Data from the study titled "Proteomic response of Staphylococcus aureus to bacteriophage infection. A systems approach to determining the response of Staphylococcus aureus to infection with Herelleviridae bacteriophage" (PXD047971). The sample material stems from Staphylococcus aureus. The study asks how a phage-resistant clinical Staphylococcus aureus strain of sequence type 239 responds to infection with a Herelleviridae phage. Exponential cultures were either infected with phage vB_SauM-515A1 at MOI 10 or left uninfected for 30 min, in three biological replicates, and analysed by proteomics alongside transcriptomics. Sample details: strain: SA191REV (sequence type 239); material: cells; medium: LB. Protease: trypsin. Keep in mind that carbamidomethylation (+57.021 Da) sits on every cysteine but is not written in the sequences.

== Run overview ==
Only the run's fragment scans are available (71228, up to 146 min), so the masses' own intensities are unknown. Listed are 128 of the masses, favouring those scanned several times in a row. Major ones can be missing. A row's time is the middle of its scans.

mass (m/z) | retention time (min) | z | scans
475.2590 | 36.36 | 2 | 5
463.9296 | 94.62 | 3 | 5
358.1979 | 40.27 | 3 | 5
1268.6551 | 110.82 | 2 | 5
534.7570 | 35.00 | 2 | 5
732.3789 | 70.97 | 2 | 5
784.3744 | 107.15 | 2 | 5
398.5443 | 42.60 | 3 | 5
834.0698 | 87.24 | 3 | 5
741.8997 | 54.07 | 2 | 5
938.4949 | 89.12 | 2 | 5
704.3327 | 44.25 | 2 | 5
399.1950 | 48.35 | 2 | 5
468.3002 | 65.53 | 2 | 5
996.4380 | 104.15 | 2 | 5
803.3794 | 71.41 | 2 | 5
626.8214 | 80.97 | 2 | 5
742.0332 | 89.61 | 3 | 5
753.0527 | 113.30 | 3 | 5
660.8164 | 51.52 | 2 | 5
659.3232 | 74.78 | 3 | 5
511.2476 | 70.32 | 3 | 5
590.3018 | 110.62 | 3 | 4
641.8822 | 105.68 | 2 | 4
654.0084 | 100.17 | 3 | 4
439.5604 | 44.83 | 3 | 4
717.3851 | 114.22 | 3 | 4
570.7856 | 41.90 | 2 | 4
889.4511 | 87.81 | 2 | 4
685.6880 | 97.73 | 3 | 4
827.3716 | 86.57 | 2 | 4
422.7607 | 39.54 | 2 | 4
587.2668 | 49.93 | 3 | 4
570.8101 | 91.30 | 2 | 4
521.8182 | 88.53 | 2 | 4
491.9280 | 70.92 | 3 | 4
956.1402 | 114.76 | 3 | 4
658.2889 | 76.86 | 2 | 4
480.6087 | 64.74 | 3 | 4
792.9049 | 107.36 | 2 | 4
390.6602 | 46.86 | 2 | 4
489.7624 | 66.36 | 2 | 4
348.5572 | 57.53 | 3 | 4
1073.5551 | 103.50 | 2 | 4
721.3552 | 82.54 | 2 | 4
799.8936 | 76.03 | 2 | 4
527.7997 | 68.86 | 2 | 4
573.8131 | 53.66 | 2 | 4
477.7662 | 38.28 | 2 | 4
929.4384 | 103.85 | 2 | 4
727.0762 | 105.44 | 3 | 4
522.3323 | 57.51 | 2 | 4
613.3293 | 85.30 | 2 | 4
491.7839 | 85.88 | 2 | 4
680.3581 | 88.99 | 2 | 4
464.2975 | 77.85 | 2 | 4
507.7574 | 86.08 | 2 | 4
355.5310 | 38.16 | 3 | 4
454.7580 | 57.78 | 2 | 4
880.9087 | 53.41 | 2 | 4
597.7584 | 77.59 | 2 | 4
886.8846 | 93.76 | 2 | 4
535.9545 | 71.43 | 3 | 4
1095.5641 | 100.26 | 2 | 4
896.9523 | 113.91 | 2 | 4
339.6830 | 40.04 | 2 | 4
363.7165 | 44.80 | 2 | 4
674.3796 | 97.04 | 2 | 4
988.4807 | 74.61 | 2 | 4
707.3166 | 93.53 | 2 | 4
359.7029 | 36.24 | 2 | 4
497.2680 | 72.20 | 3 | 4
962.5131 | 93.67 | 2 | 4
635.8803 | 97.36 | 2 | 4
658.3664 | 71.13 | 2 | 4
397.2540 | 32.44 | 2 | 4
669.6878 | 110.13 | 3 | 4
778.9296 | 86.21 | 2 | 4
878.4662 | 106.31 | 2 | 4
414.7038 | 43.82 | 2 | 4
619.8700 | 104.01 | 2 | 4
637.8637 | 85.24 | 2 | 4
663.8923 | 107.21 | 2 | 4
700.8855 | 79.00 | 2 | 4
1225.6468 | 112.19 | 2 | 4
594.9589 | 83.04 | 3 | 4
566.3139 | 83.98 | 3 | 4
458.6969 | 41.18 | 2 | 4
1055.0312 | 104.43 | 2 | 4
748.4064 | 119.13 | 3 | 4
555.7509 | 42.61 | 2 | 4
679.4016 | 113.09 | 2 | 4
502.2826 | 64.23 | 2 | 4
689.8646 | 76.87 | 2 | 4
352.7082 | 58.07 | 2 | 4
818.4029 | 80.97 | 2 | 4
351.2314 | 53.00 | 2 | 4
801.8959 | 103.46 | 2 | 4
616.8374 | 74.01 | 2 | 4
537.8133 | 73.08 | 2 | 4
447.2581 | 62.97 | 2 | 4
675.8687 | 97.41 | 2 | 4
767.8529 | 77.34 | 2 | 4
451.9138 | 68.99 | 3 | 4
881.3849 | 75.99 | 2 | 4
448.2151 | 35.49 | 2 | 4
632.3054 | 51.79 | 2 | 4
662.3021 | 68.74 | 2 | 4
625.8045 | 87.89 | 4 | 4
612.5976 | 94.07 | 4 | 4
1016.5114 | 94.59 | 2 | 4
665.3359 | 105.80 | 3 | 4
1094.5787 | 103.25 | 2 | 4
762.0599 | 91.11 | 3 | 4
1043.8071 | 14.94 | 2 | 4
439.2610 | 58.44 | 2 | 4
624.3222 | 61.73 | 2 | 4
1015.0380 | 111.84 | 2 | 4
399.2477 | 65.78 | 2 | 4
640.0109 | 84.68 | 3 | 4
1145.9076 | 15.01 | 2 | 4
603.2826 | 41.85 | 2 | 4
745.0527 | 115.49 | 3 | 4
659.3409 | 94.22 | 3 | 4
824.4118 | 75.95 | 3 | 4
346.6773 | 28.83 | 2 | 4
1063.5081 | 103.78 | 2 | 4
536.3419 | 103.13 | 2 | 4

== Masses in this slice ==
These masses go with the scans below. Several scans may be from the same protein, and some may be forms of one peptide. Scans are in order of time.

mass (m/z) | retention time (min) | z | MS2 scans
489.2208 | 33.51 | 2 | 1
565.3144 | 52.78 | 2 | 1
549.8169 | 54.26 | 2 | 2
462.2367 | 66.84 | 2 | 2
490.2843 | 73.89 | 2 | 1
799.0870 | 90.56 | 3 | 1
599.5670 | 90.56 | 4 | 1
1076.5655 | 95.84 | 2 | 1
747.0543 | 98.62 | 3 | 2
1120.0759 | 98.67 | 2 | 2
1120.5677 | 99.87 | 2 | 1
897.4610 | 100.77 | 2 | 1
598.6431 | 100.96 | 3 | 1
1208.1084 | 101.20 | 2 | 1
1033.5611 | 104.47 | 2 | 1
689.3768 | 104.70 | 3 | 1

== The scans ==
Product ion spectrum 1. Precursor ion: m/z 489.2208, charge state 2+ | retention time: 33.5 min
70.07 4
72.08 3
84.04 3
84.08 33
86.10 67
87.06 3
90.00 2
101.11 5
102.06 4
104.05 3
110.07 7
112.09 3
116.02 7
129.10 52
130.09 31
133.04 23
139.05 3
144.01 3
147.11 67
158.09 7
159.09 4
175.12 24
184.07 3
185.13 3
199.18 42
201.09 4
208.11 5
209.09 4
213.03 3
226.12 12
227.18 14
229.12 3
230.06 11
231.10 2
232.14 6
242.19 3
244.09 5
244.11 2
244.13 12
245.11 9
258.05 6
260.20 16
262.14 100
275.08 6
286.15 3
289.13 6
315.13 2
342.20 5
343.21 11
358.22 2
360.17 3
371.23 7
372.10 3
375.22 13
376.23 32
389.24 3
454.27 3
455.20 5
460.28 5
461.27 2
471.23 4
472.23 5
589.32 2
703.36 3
Sequence: CNNEAELK
Probability: 0.99
Source protein: D-alanine--D-alanine ligase (ddl, P63891)
Peaks accounted for: y1 = 147.11 | L/I immonium = 86.10 | y1-18 = 129.10 | K-17 immonium = 84.08 | y1-17 = 130.09 | a1 = 133.04 | y2 = 260.20 | y3-18 = 371.23 | b2-17 = 258.05 | b2 = 275.08 | y4 = 460.28 | K immonium = 101.11 | E immonium = 102.06 | y3 = 389.24 | N immonium = 87.06 | b3-17 = 372.10 | E-18 immonium = 84.04 | y2-18 = 242.19 | y6 = 703.36 | NEA internal = 315.13 | y5 = 589.32

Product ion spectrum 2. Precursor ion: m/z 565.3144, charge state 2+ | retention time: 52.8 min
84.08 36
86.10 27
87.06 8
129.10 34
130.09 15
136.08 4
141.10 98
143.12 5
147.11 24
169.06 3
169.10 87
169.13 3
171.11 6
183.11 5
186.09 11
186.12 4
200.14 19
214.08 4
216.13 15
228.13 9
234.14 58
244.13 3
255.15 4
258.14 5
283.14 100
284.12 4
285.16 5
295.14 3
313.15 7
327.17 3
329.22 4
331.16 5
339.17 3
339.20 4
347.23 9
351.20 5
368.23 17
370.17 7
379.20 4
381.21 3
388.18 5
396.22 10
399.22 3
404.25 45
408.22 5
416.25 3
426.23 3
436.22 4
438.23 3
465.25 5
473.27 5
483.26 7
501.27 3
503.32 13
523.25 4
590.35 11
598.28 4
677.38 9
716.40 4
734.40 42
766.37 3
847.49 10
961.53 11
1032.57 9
Sequence: PANLGSSVGISK
Probability: 0.99
Source protein: D-alanine--D-alanine ligase (ddl, P63891)
Peaks accounted for: b3 = 283.14 | a2 = 141.10 | b2 = 169.10 | y2 = 234.14 | y4 = 404.25 | y8 = 734.40 | K-17 immonium = 84.08 | y1-18 = 129.10 | L/I immonium = 86.10 | y1 = 147.11 | NL-28 internal = 200.14 | a4 = 368.23 | y1-17 = 130.09 | y2-18 = 216.13 | y5 = 503.32 | y10 = 961.53 | AN internal = 186.09 | y6 = 590.35 | y9 = 847.49 | b4 = 396.22 | y7 = 677.38 | y3 = 347.23 | NL internal = 228.13 | y11 = 1032.57 | N immonium = 87.06 | LG internal = 171.11 | LGS internal = 258.14 | GSSV internal = 331.16 | LG-28 internal = 143.12 | NLG internal = 285.16 | y3-18 = 329.22 | b5-17 = 436.22 | a3 = 255.15 | b6-17 = 523.25 | y8-18 = 716.40 | b4-17 = 379.20 | SVG internal = 244.13 | b9-17 = 766.37

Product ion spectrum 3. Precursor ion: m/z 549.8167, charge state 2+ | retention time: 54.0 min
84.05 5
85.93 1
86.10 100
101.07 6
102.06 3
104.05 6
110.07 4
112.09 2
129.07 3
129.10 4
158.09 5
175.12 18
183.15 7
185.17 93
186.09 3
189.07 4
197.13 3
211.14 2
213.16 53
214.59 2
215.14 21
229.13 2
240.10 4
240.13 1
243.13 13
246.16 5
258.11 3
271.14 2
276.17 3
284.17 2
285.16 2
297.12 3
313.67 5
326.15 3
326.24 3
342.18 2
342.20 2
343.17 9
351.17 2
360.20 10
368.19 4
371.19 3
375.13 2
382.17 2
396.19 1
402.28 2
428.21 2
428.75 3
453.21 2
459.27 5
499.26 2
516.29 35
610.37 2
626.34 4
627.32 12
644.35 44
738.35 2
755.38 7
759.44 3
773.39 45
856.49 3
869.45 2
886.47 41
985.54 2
Sequence: LVIEQGVNAR
Probability: 0.99
Source protein: D-alanine--D-alanine ligase (ddl, P63891)
Peaks accounted for: L/I immonium = 86.10 | a2 = 185.17 | b2 = 213.16 | y7 = 773.39 | y6 = 644.35 | y8 = 886.47 | y5 = 516.29 | IE-28 internal = 215.14 | y1 = 175.12 | IE internal = 243.13 | y6-17 = 627.32 | y3 = 360.20 | y3-17 = 343.17 | y7-18 = 755.38 | Q immonium = 101.07 | E-18 immonium = 84.05 | y1-17 = 158.09 | y2 = 246.16 | y4 = 459.27 | EQ-18 internal = 240.10 | b3 = 326.24 | E immonium = 102.06 | QG internal = 186.09 | IEQ internal = 371.19 | EQ internal = 258.11 | y5-17 = 499.26 | y9 = 985.54 | QGV internal = 285.16 | y2-17 = 229.13 | GVN internal = 271.14 | y8-17 = 869.45 | R-17 immonium = 112.09 | VIE internal = 342.20 | GVNA internal = 342.18 | IEQG internal = 428.21

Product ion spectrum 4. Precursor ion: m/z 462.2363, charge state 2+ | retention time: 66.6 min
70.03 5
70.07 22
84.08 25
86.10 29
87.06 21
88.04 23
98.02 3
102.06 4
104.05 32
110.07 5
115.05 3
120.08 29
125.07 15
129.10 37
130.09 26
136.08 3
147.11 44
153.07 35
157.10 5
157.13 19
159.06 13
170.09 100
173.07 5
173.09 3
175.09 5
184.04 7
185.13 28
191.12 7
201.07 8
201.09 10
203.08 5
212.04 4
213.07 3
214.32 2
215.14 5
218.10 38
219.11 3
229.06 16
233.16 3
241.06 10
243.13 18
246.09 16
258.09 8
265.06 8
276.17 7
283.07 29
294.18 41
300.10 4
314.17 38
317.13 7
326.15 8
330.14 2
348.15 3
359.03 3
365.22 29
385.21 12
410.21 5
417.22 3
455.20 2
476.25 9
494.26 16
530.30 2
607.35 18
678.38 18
Sequence: NMALEAFK
Probability: 0.99
Source protein: D-alanine--D-alanine ligase (ddl, P63891)
Peaks accounted for: y1 = 147.11 | y2 = 294.18 | ALE internal = 314.17 | a2 = 218.10 | y1-18 = 129.10 | M immonium = 104.05 | y3 = 365.22 | L/I immonium = 86.10 | F immonium = 120.08 | AL internal = 185.13 | y1-17 = 130.09 | K-17 immonium = 84.08 | a1 = 87.06 | AL-28 internal = 157.13 | y5 = 607.35 | LE internal = 243.13 | y6 = 678.38 | b2 = 246.09 | b2-17 = 229.06 | y4 = 494.26 | ALEA internal = 385.21 | EA internal = 201.09 | y4-18 = 476.25 | y2-18 = 276.17 | b3 = 317.13 | AF-28 internal = 191.12 | LE-28 internal = 215.14 | MA-28 internal = 175.09 | MA internal = 203.08 | b3-17 = 300.10 | E immonium = 102.06 | EAF internal = 348.15 | EA-28 internal = 173.09 | AF internal = 219.11 | EAF-18 internal = 330.14

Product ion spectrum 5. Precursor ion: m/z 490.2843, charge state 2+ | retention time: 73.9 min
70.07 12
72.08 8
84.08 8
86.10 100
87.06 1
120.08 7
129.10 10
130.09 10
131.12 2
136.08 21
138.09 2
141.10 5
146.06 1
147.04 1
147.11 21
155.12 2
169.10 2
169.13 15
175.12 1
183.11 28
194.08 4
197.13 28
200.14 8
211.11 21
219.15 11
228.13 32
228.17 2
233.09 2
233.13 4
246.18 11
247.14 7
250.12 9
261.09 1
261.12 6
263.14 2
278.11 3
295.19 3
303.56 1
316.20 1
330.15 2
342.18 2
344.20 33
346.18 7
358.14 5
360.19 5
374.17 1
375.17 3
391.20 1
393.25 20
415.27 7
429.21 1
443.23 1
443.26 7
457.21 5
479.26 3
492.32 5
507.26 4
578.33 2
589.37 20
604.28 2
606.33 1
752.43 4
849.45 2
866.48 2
Sequence: LNYPVFVK
Probability: 0.99
Source protein: D-alanine--D-alanine ligase (ddl, P63891)
Peaks accounted for: L/I immonium = 86.10 | PVF internal = 344.20 | b2 = 228.13 | PV internal = 197.13 | b2-17 = 211.11 | y1 = 147.11 | Y immonium = 136.08 | y3 = 393.25 | y5 = 589.37 | PV-28 internal = 169.13 | P immonium = 70.07 | VF-28 internal = 219.15 | y2 = 246.18 | y1-18 = 129.10 | y1-17 = 130.09 | NY-28 internal = 250.12 | a2 = 200.14 | V immonium = 72.08 | K-17 immonium = 84.08 | VF internal = 247.14 | F immonium = 120.08 | PVFV internal = 443.26 | YP internal = 261.12 | y4 = 492.32 | YPV internal = 360.19 | y6 = 752.43 | YPVF internal = 507.26 | YP-28 internal = 233.13 | NY internal = 278.11 | y5^2+ = 295.19 | NYP internal = 375.17 | y7 = 866.48 | y2-18 = 228.17 | y7-17 = 849.45 | N immonium = 87.06 | b3 = 391.20 | b3-17 = 374.17

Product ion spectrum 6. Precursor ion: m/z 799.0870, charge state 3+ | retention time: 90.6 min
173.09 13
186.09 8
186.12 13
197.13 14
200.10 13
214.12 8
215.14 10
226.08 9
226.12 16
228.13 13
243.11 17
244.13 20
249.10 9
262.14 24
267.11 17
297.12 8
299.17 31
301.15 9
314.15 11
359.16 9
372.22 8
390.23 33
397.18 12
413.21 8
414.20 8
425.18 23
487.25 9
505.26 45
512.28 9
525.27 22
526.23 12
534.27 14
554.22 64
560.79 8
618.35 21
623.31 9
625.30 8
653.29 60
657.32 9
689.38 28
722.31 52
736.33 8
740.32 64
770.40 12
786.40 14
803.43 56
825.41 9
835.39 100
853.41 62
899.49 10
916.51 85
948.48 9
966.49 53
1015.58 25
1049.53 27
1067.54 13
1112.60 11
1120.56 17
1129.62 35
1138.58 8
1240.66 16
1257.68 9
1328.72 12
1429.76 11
Sequence: SAEHEVSILTAQNVLNAIDKDK
Probability: 0.99
Source protein: D-alanine--D-alanine ligase (ddl, P63891)
Peaks accounted for: b8-18 = 835.39 | y8 = 916.51 | b7 = 740.32 | b5 = 554.22 | b8 = 853.41 | b6 = 653.29 | y7 = 803.43 | b9 = 966.49 | b7-18 = 722.31 | y4 = 505.26 | y10 = 1129.62 | y3 = 390.23 | LNA internal = 299.17 | y6 = 689.38 | b10-18 = 1049.53 | y9 = 1015.58 | y2 = 262.14 | b4 = 425.18 | b10-18^2+ = 525.27 | y5 = 618.35 | y2-18 = 244.13 | EH internal = 267.11 | QN internal = 243.11 | b11-18 = 1120.56 | y11-17 = 1240.66 | y7-17 = 786.40 | LT-18 internal = 197.13 | b10^2+ = 534.27 | TA internal = 173.09 | b10 = 1067.54 | LN internal = 228.13 | AQ internal = 200.10 | NV-28 internal = 186.12 | a5 = 526.23 | y12 = 1328.72 | a4 = 397.18 | y10-17 = 1112.60 | y13 = 1429.76 | AQN internal = 314.15 | LT internal = 215.14 | y8-17 = 899.49 | b9-18 = 948.48 | DKD internal = 359.16 | y11 = 1257.68 | y4-18 = 487.25 | a8 = 825.41 | EH-18 internal = 249.10 | TAQ internal = 301.15 | y3-18 = 372.22 | b11 = 1138.58 | NA internal = 186.09 | NV internal = 214.12 | b11-18^2+ = 560.79 | NAID internal = 414.20 | a6 = 625.30

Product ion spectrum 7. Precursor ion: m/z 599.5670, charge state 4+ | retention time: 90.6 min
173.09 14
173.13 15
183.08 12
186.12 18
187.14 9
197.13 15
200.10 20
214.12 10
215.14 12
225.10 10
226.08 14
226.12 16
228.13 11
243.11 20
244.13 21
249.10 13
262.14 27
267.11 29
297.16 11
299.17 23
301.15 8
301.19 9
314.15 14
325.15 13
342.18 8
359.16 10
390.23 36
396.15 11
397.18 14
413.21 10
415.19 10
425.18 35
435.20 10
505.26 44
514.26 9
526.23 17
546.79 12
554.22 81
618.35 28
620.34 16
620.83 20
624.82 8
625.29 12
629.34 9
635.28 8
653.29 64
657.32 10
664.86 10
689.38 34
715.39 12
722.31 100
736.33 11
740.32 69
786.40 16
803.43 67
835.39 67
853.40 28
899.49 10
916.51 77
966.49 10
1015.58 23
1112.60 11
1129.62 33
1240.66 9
Same neutral mass as scan 6, at another charge and at about the same time. The peaks in common include that scan's y3, y4, y5, y6, y7, y8, y9 and y10.
Sequence: SAEHEVSILTAQNVLNAIDKDK
Probability: 0.99
Source protein: D-alanine--D-alanine ligase (ddl, P63891)
Peaks accounted for: b7-18 = 722.31 | b5 = 554.22 | y8 = 916.51 | b7 = 740.32 | y7 = 803.43 | b8-18 = 835.39 | b6 = 653.29 | y4 = 505.26 | y3 = 390.23 | b4 = 425.18 | y6 = 689.38 | y10 = 1129.62 | EH internal = 267.11 | b8 = 853.40 | y5 = 618.35 | y2 = 262.14 | y9 = 1015.58 | LNA internal = 299.17 | y2-18 = 244.13 | AQ internal = 200.10 | y11-17^2+ = 620.83 | QN internal = 243.11 | NV-28 internal = 186.12 | a5 = 526.23 | y7-17 = 786.40 | y11-18^2+ = 620.34 | LT-18 internal = 197.13 | a4 = 397.18 | TA internal = 173.09 | AQN internal = 314.15 | EH-18 internal = 249.10 | y13^2+ = 715.39 | a6 = 625.29 | LT internal = 215.14 | y10-17 = 1112.60 | EHE internal = 396.15 | LN internal = 228.13 | TAQN internal = 415.19 | NV internal = 214.12 | b9 = 966.49 | AQNV internal = 413.21 | y12^2+ = 664.86 | y8-17 = 899.49 | DKD internal = 359.16 | y11^2+ = 629.34 | LT-28 internal = 187.14 | y11-17 = 1240.66 | QNV internal = 342.18 | TAQ internal = 301.15 | b6-18 = 635.28 | b12-18^2+ = 624.82

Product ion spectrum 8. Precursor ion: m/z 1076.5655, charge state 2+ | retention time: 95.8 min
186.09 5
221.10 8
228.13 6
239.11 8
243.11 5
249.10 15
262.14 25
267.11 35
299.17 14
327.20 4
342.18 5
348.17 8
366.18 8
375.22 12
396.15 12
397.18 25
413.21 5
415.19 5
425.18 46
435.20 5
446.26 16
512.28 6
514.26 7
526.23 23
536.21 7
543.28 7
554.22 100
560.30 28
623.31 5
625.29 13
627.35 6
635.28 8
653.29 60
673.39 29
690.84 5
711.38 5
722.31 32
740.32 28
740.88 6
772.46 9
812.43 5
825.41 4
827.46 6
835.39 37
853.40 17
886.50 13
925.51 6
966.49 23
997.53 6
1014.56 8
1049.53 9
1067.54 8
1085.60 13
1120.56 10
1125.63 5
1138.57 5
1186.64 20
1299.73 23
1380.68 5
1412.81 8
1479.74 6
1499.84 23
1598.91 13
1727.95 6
Relative to scan 7, the neutral mass is about 243.12 Da lighter. Recurring here: scan 7's b4, b5, b6, b7, b8, b9 and y2. Moved by the same mass: that scan's y5 to 375.22 (y3 here), y6 to 446.26 (y4 here), y7 to 560.30 (y5 here), y8 to 673.39 (y6 here), y9 to 772.46 (y7 here).
Sequence: SAEHEVSILTAQNVLNAIDK
Probability: 0.99
Source protein: D-alanine--D-alanine ligase (ddl, P63891)
Peaks accounted for: b5 = 554.22 | b6 = 653.29 | b4 = 425.18 | b8-18 = 835.39 | EH internal = 267.11 | b7-18 = 722.31 | y6 = 673.39 | y5 = 560.30 | b7 = 740.32 | a4 = 397.18 | y2 = 262.14 | y12 = 1299.73 | a5 = 526.23 | y14 = 1499.84 | b9 = 966.49 | y11 = 1186.64 | b8 = 853.40 | y4 = 446.26 | EH-18 internal = 249.10 | LNA internal = 299.17 | y15 = 1598.91 | y10 = 1085.60 | y8 = 886.50 | a6 = 625.29 | y3 = 375.22 | EHE internal = 396.15 | b11-18 = 1120.56 | b10-18 = 1049.53 | y7 = 772.46 | EH-28 internal = 239.11 | b10 = 1067.54 | y9 = 1014.56 | b6-18 = 635.28 | HEV-18 internal = 348.17 | y13 = 1412.81 | HEV internal = 366.18 | b5-18 = 536.21 | y5-17 = 543.28 | y16 = 1727.95 | y18^2+ = 997.53 | b14 = 1479.74 | LN internal = 228.13 | NA internal = 186.09 | QNV internal = 342.18 | b13^2+ = 690.84 | b13 = 1380.68 | AQNV internal = 413.21 | QN internal = 243.11 | TAQN internal = 415.19 | b11 = 1138.57 | NVL internal = 327.20 | a8 = 825.41

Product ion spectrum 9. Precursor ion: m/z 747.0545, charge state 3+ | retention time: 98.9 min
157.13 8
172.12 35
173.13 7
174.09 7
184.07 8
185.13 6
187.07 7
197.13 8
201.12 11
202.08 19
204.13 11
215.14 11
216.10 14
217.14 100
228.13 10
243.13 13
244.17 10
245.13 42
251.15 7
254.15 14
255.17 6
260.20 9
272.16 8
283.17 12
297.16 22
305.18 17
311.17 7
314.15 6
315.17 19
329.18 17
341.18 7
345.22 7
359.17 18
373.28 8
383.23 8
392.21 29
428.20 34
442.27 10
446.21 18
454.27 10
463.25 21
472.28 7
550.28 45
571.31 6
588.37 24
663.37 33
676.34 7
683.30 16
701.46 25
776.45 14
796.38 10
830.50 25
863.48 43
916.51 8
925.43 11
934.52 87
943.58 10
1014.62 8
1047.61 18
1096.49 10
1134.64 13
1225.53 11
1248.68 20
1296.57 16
Sequence: STDELHLENGEALEISQLLK
Probability: 0.99
Source protein: D-alanine--D-alanine ligase (ddl, P63891)
Peaks accounted for: y7 = 830.50 | y6 = 701.46 | y5 = 588.37 | b12 = 1296.57 | b6 = 683.30 | b11 = 1225.53 | b8 = 925.43 | y8 = 943.58 | b7 = 796.38 | b10 = 1096.49 | y2 = 260.20 | y9 = 1014.62 | y3 = 373.28

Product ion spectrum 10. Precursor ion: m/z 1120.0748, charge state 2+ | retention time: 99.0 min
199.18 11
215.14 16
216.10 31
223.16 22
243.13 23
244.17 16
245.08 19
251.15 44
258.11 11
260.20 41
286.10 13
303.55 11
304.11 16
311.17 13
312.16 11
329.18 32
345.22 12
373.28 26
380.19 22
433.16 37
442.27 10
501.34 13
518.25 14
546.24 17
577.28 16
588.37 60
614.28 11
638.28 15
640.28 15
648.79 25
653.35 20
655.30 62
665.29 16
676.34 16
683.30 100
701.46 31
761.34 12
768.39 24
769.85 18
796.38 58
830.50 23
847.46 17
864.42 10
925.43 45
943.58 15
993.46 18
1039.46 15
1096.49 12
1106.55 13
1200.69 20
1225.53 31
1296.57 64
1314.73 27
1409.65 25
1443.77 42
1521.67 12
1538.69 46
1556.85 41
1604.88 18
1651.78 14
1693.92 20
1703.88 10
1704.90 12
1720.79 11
The same neutral mass as scan 9, at another charge and at about the same time. Recurring here: that scan's b11, b12, y2, y3, y5, y6, y7 and y8.
Sequence: STDELHLENGEALEISQLLK
Probability: 0.99
Source protein: D-alanine--D-alanine ligase (ddl, P63891)
Peaks accounted for: b6 = 683.30 | b12 = 1296.57 | a6 = 655.30 | y5 = 588.37 | b7 = 796.38 | b14 = 1538.69 | b8 = 925.43 | LH internal = 251.15 | y13 = 1443.77 | y14 = 1556.85 | y2 = 260.20 | b4 = 433.16 | ISQ internal = 329.18 | SQ internal = 216.10 | y6 = 701.46 | b11 = 1225.53 | y12 = 1314.73 | y3 = 373.28 | b12^2+ = 648.79 | b13 = 1409.65 | a7 = 768.39 | EL internal = 243.13 | y7 = 830.50 | ELH internal = 380.19 | LH-28 internal = 223.16 | y11 = 1200.69 | y15 = 1693.92 | DE internal = 245.08 | b14^2+ = 769.85 | b5 = 546.24 | y15^2+ = 847.46 | b6-18 = 665.29 | EL-28 internal = 215.14 | b3 = 304.11 | b12-17^2+ = 640.28 | y8 = 943.58 | b9 = 1039.46 | b15 = 1651.78 | a5 = 518.25 | b3-18 = 286.10 | ISQ-18 internal = 311.17 | y4 = 501.34 | b14-17 = 1521.67 | b10 = 1096.49 | b14-17^2+ = 761.34 | b16-18 = 1720.79 | GEA internal = 258.11 | ISQL internal = 442.27

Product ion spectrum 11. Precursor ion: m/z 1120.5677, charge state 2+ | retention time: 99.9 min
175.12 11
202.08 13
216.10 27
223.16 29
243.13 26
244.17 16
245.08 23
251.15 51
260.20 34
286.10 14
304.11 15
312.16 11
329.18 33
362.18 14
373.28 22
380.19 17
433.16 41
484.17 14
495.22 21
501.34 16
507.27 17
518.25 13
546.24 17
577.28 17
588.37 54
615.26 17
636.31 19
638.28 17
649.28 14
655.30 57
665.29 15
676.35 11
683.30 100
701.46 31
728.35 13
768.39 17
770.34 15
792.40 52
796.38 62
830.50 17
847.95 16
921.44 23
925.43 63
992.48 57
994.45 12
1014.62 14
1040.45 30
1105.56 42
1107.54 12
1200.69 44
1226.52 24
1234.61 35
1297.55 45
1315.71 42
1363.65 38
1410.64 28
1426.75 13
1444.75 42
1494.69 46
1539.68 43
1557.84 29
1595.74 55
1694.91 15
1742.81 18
Compared with scan 9, the neutral mass is about 0.98 Da heavier. The peaks in common include that scan's b7, b8, y2, y3, y5, y6, y7 and y9. Shifted by that mass: scan 9's b11 to 1226.52, b12 to 1297.55.
Sequence: STDELHLEN[Deamidated]GEALEISQLLK
Probability: 0.99
Source protein: D-alanine--D-alanine ligase (ddl, P63891)
Peaks accounted for: b6 = 683.30 | b8 = 925.43 | b7 = 796.38 | a6 = 655.30 | y5 = 588.37 | LH internal = 251.15 | b12 = 1297.55 | y11 = 1200.69 | b14 = 1539.68 | y13 = 1444.75 | y12 = 1315.71 | b4 = 433.16 | y2 = 260.20 | ISQ internal = 329.18 | y6 = 701.46 | b9 = 1040.45 | y14 = 1557.84 | LH-28 internal = 223.16 | b13 = 1410.64 | SQ internal = 216.10 | EL internal = 243.13 | b11 = 1226.52 | DE internal = 245.08 | y3 = 373.28 | DELH internal = 495.22 | ELH internal = 380.19 | a7 = 768.39 | y7 = 830.50 | b5 = 546.24 | y4 = 501.34 | y15^2+ = 847.95 | b6-18 = 665.29 | b3 = 304.11 | b14^2+ = 770.34 | y15 = 1694.91 | b3-18 = 286.10 | b12^2+ = 649.28 | ELH-18 internal = 362.18 | y9 = 1014.62 | y13-18 = 1426.75 | a5 = 518.25

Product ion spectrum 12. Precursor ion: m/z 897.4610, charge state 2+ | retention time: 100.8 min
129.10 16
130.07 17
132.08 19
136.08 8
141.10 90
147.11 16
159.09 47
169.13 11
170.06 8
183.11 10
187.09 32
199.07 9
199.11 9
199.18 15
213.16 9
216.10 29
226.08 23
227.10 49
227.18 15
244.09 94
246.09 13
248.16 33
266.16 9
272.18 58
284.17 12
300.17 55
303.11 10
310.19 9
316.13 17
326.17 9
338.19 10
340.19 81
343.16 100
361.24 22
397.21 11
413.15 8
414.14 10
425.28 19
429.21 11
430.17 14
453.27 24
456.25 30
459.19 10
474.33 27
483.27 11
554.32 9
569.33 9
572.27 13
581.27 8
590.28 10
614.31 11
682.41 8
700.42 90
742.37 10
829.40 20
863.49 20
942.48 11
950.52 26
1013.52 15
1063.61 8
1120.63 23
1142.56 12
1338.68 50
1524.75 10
Sequence: LWENMGLSYPELITK
Probability: 0.99
Source protein: D-alanine--D-alanine ligase (ddl, P63891)
Peaks accounted for: y6 = 700.42 | PEL internal = 340.19 | a2 = 272.18 | b2 = 300.17 | W immonium = 159.09 | y2 = 248.16 | y4 = 474.33 | y8 = 950.52 | PELI internal = 453.27 | y10 = 1120.63 | y3 = 361.24 | y7 = 863.49 | y1-18 = 129.10 | y1 = 147.11 | WEN internal = 430.17 | b3 = 429.21 | NMG internal = 303.11 | PELIT internal = 554.32 | y6-18 = 682.41 | y9 = 1063.61 | Y immonium = 136.08

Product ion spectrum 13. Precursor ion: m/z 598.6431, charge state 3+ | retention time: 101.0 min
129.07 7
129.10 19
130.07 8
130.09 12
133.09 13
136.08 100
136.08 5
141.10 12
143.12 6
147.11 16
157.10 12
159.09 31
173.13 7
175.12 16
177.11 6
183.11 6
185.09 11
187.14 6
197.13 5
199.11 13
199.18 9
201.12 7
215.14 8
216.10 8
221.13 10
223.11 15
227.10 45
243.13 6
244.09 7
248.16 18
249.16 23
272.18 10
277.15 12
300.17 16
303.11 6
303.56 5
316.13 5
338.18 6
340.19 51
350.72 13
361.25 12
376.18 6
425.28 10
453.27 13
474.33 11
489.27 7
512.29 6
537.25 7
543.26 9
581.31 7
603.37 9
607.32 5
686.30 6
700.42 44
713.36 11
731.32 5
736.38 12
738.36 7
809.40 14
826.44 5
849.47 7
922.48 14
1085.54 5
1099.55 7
Same neutral mass as scan 12, at another charge and at about the same time. Recurring here: scan 12's b2, y1, y2, y3, y4 and y6.
Sequence: LWENMGLSYPELITK
Probability: 0.99
Source protein: D-alanine--D-alanine ligase (ddl, P63891)
Peaks accounted for: Y immonium = 136.08 | PEL internal = 340.19 | y6 = 700.42 | W immonium = 159.09 | y1-18 = 129.10 | y2 = 248.16 | b2 = 300.17 | y1 = 147.11 | PELI internal = 453.27 | y6^2+ = 350.72 | y1-17 = 130.09 | y3 = 361.25 | y4 = 474.33 | a2 = 272.18 | y5 = 603.37 | b4 = 543.26 | NMG internal = 303.11 | b6 = 731.32

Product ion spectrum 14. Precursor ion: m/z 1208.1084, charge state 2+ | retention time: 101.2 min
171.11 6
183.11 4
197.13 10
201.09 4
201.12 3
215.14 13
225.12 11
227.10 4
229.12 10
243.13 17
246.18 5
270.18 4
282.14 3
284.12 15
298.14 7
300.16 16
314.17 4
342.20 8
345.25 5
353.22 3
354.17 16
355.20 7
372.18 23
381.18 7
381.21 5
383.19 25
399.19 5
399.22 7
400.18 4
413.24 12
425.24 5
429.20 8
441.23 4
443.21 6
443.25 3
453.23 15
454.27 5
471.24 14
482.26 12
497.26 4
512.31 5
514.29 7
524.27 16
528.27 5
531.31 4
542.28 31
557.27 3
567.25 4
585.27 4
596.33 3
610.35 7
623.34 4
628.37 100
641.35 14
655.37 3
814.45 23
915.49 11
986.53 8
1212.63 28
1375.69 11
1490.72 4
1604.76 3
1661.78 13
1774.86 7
Sequence: EIEVAVLGNDYPEATWPGEVVK
Probability: 0.99
Source protein: D-alanine--D-alanine ligase (ddl, P63891)
Peaks accounted for: y6 = 628.37 | b5 = 542.28 | y11 = 1212.63 | PGEV internal = 383.19 | b3 = 372.18 | y7 = 814.45 | b2 = 243.13 | b3-18 = 354.17 | EVA internal = 300.16 | b5-18 = 524.27 | PGE internal = 284.12 | b4-18 = 453.23 | b4 = 471.24 | b6 = 641.35 | a2 = 215.14 | y15 = 1661.78 | PGEVV internal = 482.26 | IEVA internal = 413.24 | y8 = 915.49 | y12 = 1375.69 | b2-18 = 225.12 | EV internal = 229.12 | y9 = 986.53 | IEV internal = 342.20 | PEA internal = 298.14 | EVAV internal = 399.22 | y16 = 1774.86 | y6-18 = 610.35 | y5-17 = 514.29 | VA internal = 171.11 | y3 = 345.25 | y2 = 246.18 | PEAT internal = 399.19 | PEATW internal = 585.27 | y5 = 531.31 | EA internal = 201.09 | VAV internal = 270.18 | y13 = 1490.72 | PE internal = 227.10 | LGND internal = 400.18 | b6-18 = 623.34 | EV-28 internal = 201.12 | EVA-18 internal = 282.14 | y14 = 1604.76 | a4 = 443.25

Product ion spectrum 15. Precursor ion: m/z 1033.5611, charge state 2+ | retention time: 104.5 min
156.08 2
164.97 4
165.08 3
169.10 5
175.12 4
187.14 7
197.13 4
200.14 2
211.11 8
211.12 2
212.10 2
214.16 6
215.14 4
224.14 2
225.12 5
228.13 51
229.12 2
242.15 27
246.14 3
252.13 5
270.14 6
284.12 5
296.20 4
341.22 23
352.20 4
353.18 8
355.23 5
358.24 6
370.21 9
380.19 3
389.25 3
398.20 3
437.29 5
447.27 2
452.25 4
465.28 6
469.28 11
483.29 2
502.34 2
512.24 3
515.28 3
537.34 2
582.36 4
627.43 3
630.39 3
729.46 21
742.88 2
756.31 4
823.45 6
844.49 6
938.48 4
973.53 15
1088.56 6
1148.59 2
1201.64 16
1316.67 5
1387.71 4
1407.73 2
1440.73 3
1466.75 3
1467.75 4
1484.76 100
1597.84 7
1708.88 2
Sequence: VQLQIPADLDEDVQLTLR
Probability: 0.99
Source protein: D-alanine--D-alanine ligase (ddl, P63891)
Peaks accounted for: y13 = 1484.76 | b2 = 228.13 | QL internal = 242.15 | b3 = 341.22 | y6 = 729.46 | y10 = 1201.64 | y8 = 973.53 | b4 = 469.28 | QLQ internal = 370.21 | b2-17 = 211.11 | y14 = 1597.84 | LT-28 internal = 187.14 | y7 = 844.49 | QL-28 internal = 214.16 | y9 = 1088.56 | y11 = 1316.67 | LQI internal = 355.23 | PA internal = 169.10 | PAD internal = 284.12 | y12 = 1387.71 | y1 = 175.12 | y13-17 = 1467.75 | LT internal = 215.14 | b4-17 = 452.25 | LT-18 internal = 197.13 | b5 = 582.36 | y3 = 389.25 | y13-18 = 1466.75 | y5 = 630.39 | PADLD internal = 512.24 | a2 = 200.14 | DL internal = 229.12 | QLQI internal = 483.29 | y15-17 = 1708.88 | y4 = 502.34 | y13^2+ = 742.88

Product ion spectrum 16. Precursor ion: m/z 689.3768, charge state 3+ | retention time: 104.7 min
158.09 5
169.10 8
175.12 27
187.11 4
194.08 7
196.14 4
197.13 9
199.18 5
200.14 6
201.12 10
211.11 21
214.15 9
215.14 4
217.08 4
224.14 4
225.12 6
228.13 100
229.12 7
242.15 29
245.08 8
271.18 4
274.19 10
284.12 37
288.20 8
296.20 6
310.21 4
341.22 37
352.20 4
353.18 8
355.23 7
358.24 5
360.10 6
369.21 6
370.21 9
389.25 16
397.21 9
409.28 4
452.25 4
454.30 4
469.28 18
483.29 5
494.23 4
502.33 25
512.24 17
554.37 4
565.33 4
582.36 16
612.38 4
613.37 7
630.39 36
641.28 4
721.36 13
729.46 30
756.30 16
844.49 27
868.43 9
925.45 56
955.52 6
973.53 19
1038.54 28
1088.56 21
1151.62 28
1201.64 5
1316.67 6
The same neutral mass as scan 15, at another charge and at about the same time. Recurring here: scan 15's y4, y5, y6, y7, y8, y9, y10 and y11.
Sequence: VQLQIPADLDEDVQLTLR
Probability: 0.99
Source protein: D-alanine--D-alanine ligase (ddl, P63891)
Peaks accounted for: b2 = 228.13 | PAD internal = 284.12 | b3 = 341.22 | y5 = 630.39 | y6 = 729.46 | QL internal = 242.15 | y1 = 175.12 | y7 = 844.49 | y4 = 502.33 | y9 = 1088.56 | b2-17 = 211.11 | y8 = 973.53 | b4 = 469.28 | PADLD internal = 512.24 | y3 = 389.25 | b5 = 582.36 | DL-28 internal = 201.12 | QLQ internal = 370.21 | LT-18 internal = 197.13 | QL-28 internal = 214.15 | IPAD internal = 397.21 | DE internal = 245.08 | y2 = 288.20 | PA internal = 169.10 | DL internal = 229.12 | LQI internal = 355.23 | y5-17 = 613.37 | y8-18 = 955.52 | y11 = 1316.67 | DED internal = 360.10 | a2 = 200.14 | y10 = 1201.64 | QLQI internal = 483.29 | y1-17 = 158.09 | y2-17 = 271.18 | PADLDE internal = 641.28 | DE-28 internal = 217.08 | LT internal = 215.14 | y5-18 = 612.38 | b4-17 = 452.25 | a5 = 554.37 | b5-17 = 565.33
Likely also present: VQLIGFGNFEVR [z=2] - y2 = 274.19 | b4 = 454.30 | y6 = 721.36 | y7 = 868.43 | y8 = 925.45 | y9 = 1038.54 | y10 = 1151.62

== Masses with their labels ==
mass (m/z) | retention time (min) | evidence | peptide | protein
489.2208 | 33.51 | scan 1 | CNNEAELK | ddl
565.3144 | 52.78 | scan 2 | PANLGSSVGISK | ddl
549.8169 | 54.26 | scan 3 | LVIEQGVNAR | ddl
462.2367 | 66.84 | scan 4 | NMALEAFK | ddl
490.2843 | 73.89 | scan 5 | LNYPVFVK | ddl
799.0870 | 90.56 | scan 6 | SAEHEVSILTAQNVLNAIDKDK | ddl
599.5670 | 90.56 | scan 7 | SAEHEVSILTAQNVLNAIDKDK | ddl
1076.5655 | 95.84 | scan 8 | SAEHEVSILTAQNVLNAIDK | ddl
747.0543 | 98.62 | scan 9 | STDELHLENGEALEISQLLK | ddl
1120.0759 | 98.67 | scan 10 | STDELHLENGEALEISQLLK | ddl
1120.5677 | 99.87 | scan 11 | STDELHLEN[Deamidated]GEALEISQLLK | ddl
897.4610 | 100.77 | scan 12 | LWENMGLSYPELITK | ddl
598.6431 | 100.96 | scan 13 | LWENMGLSYPELITK | ddl
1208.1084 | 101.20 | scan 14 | EIEVAVLGNDYPEATWPGEVVK | ddl
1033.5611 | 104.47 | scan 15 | VQLQIPADLDEDVQLTLR | ddl
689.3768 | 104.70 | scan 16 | VQLQIPADLDEDVQLTLR | ddl

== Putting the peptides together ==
- Scans 1, 2, 3, 4, 5, 6, 7, 8, 9, 10, 11, 12, 13, 14, 15 and 16: 11 peptides of D-alanine--D-alanine ligase (ddl, P63891). These scans cover residues 14-35, 61-80, 170-197, 210-241, 257-282 and 322-336 of its 356 residues.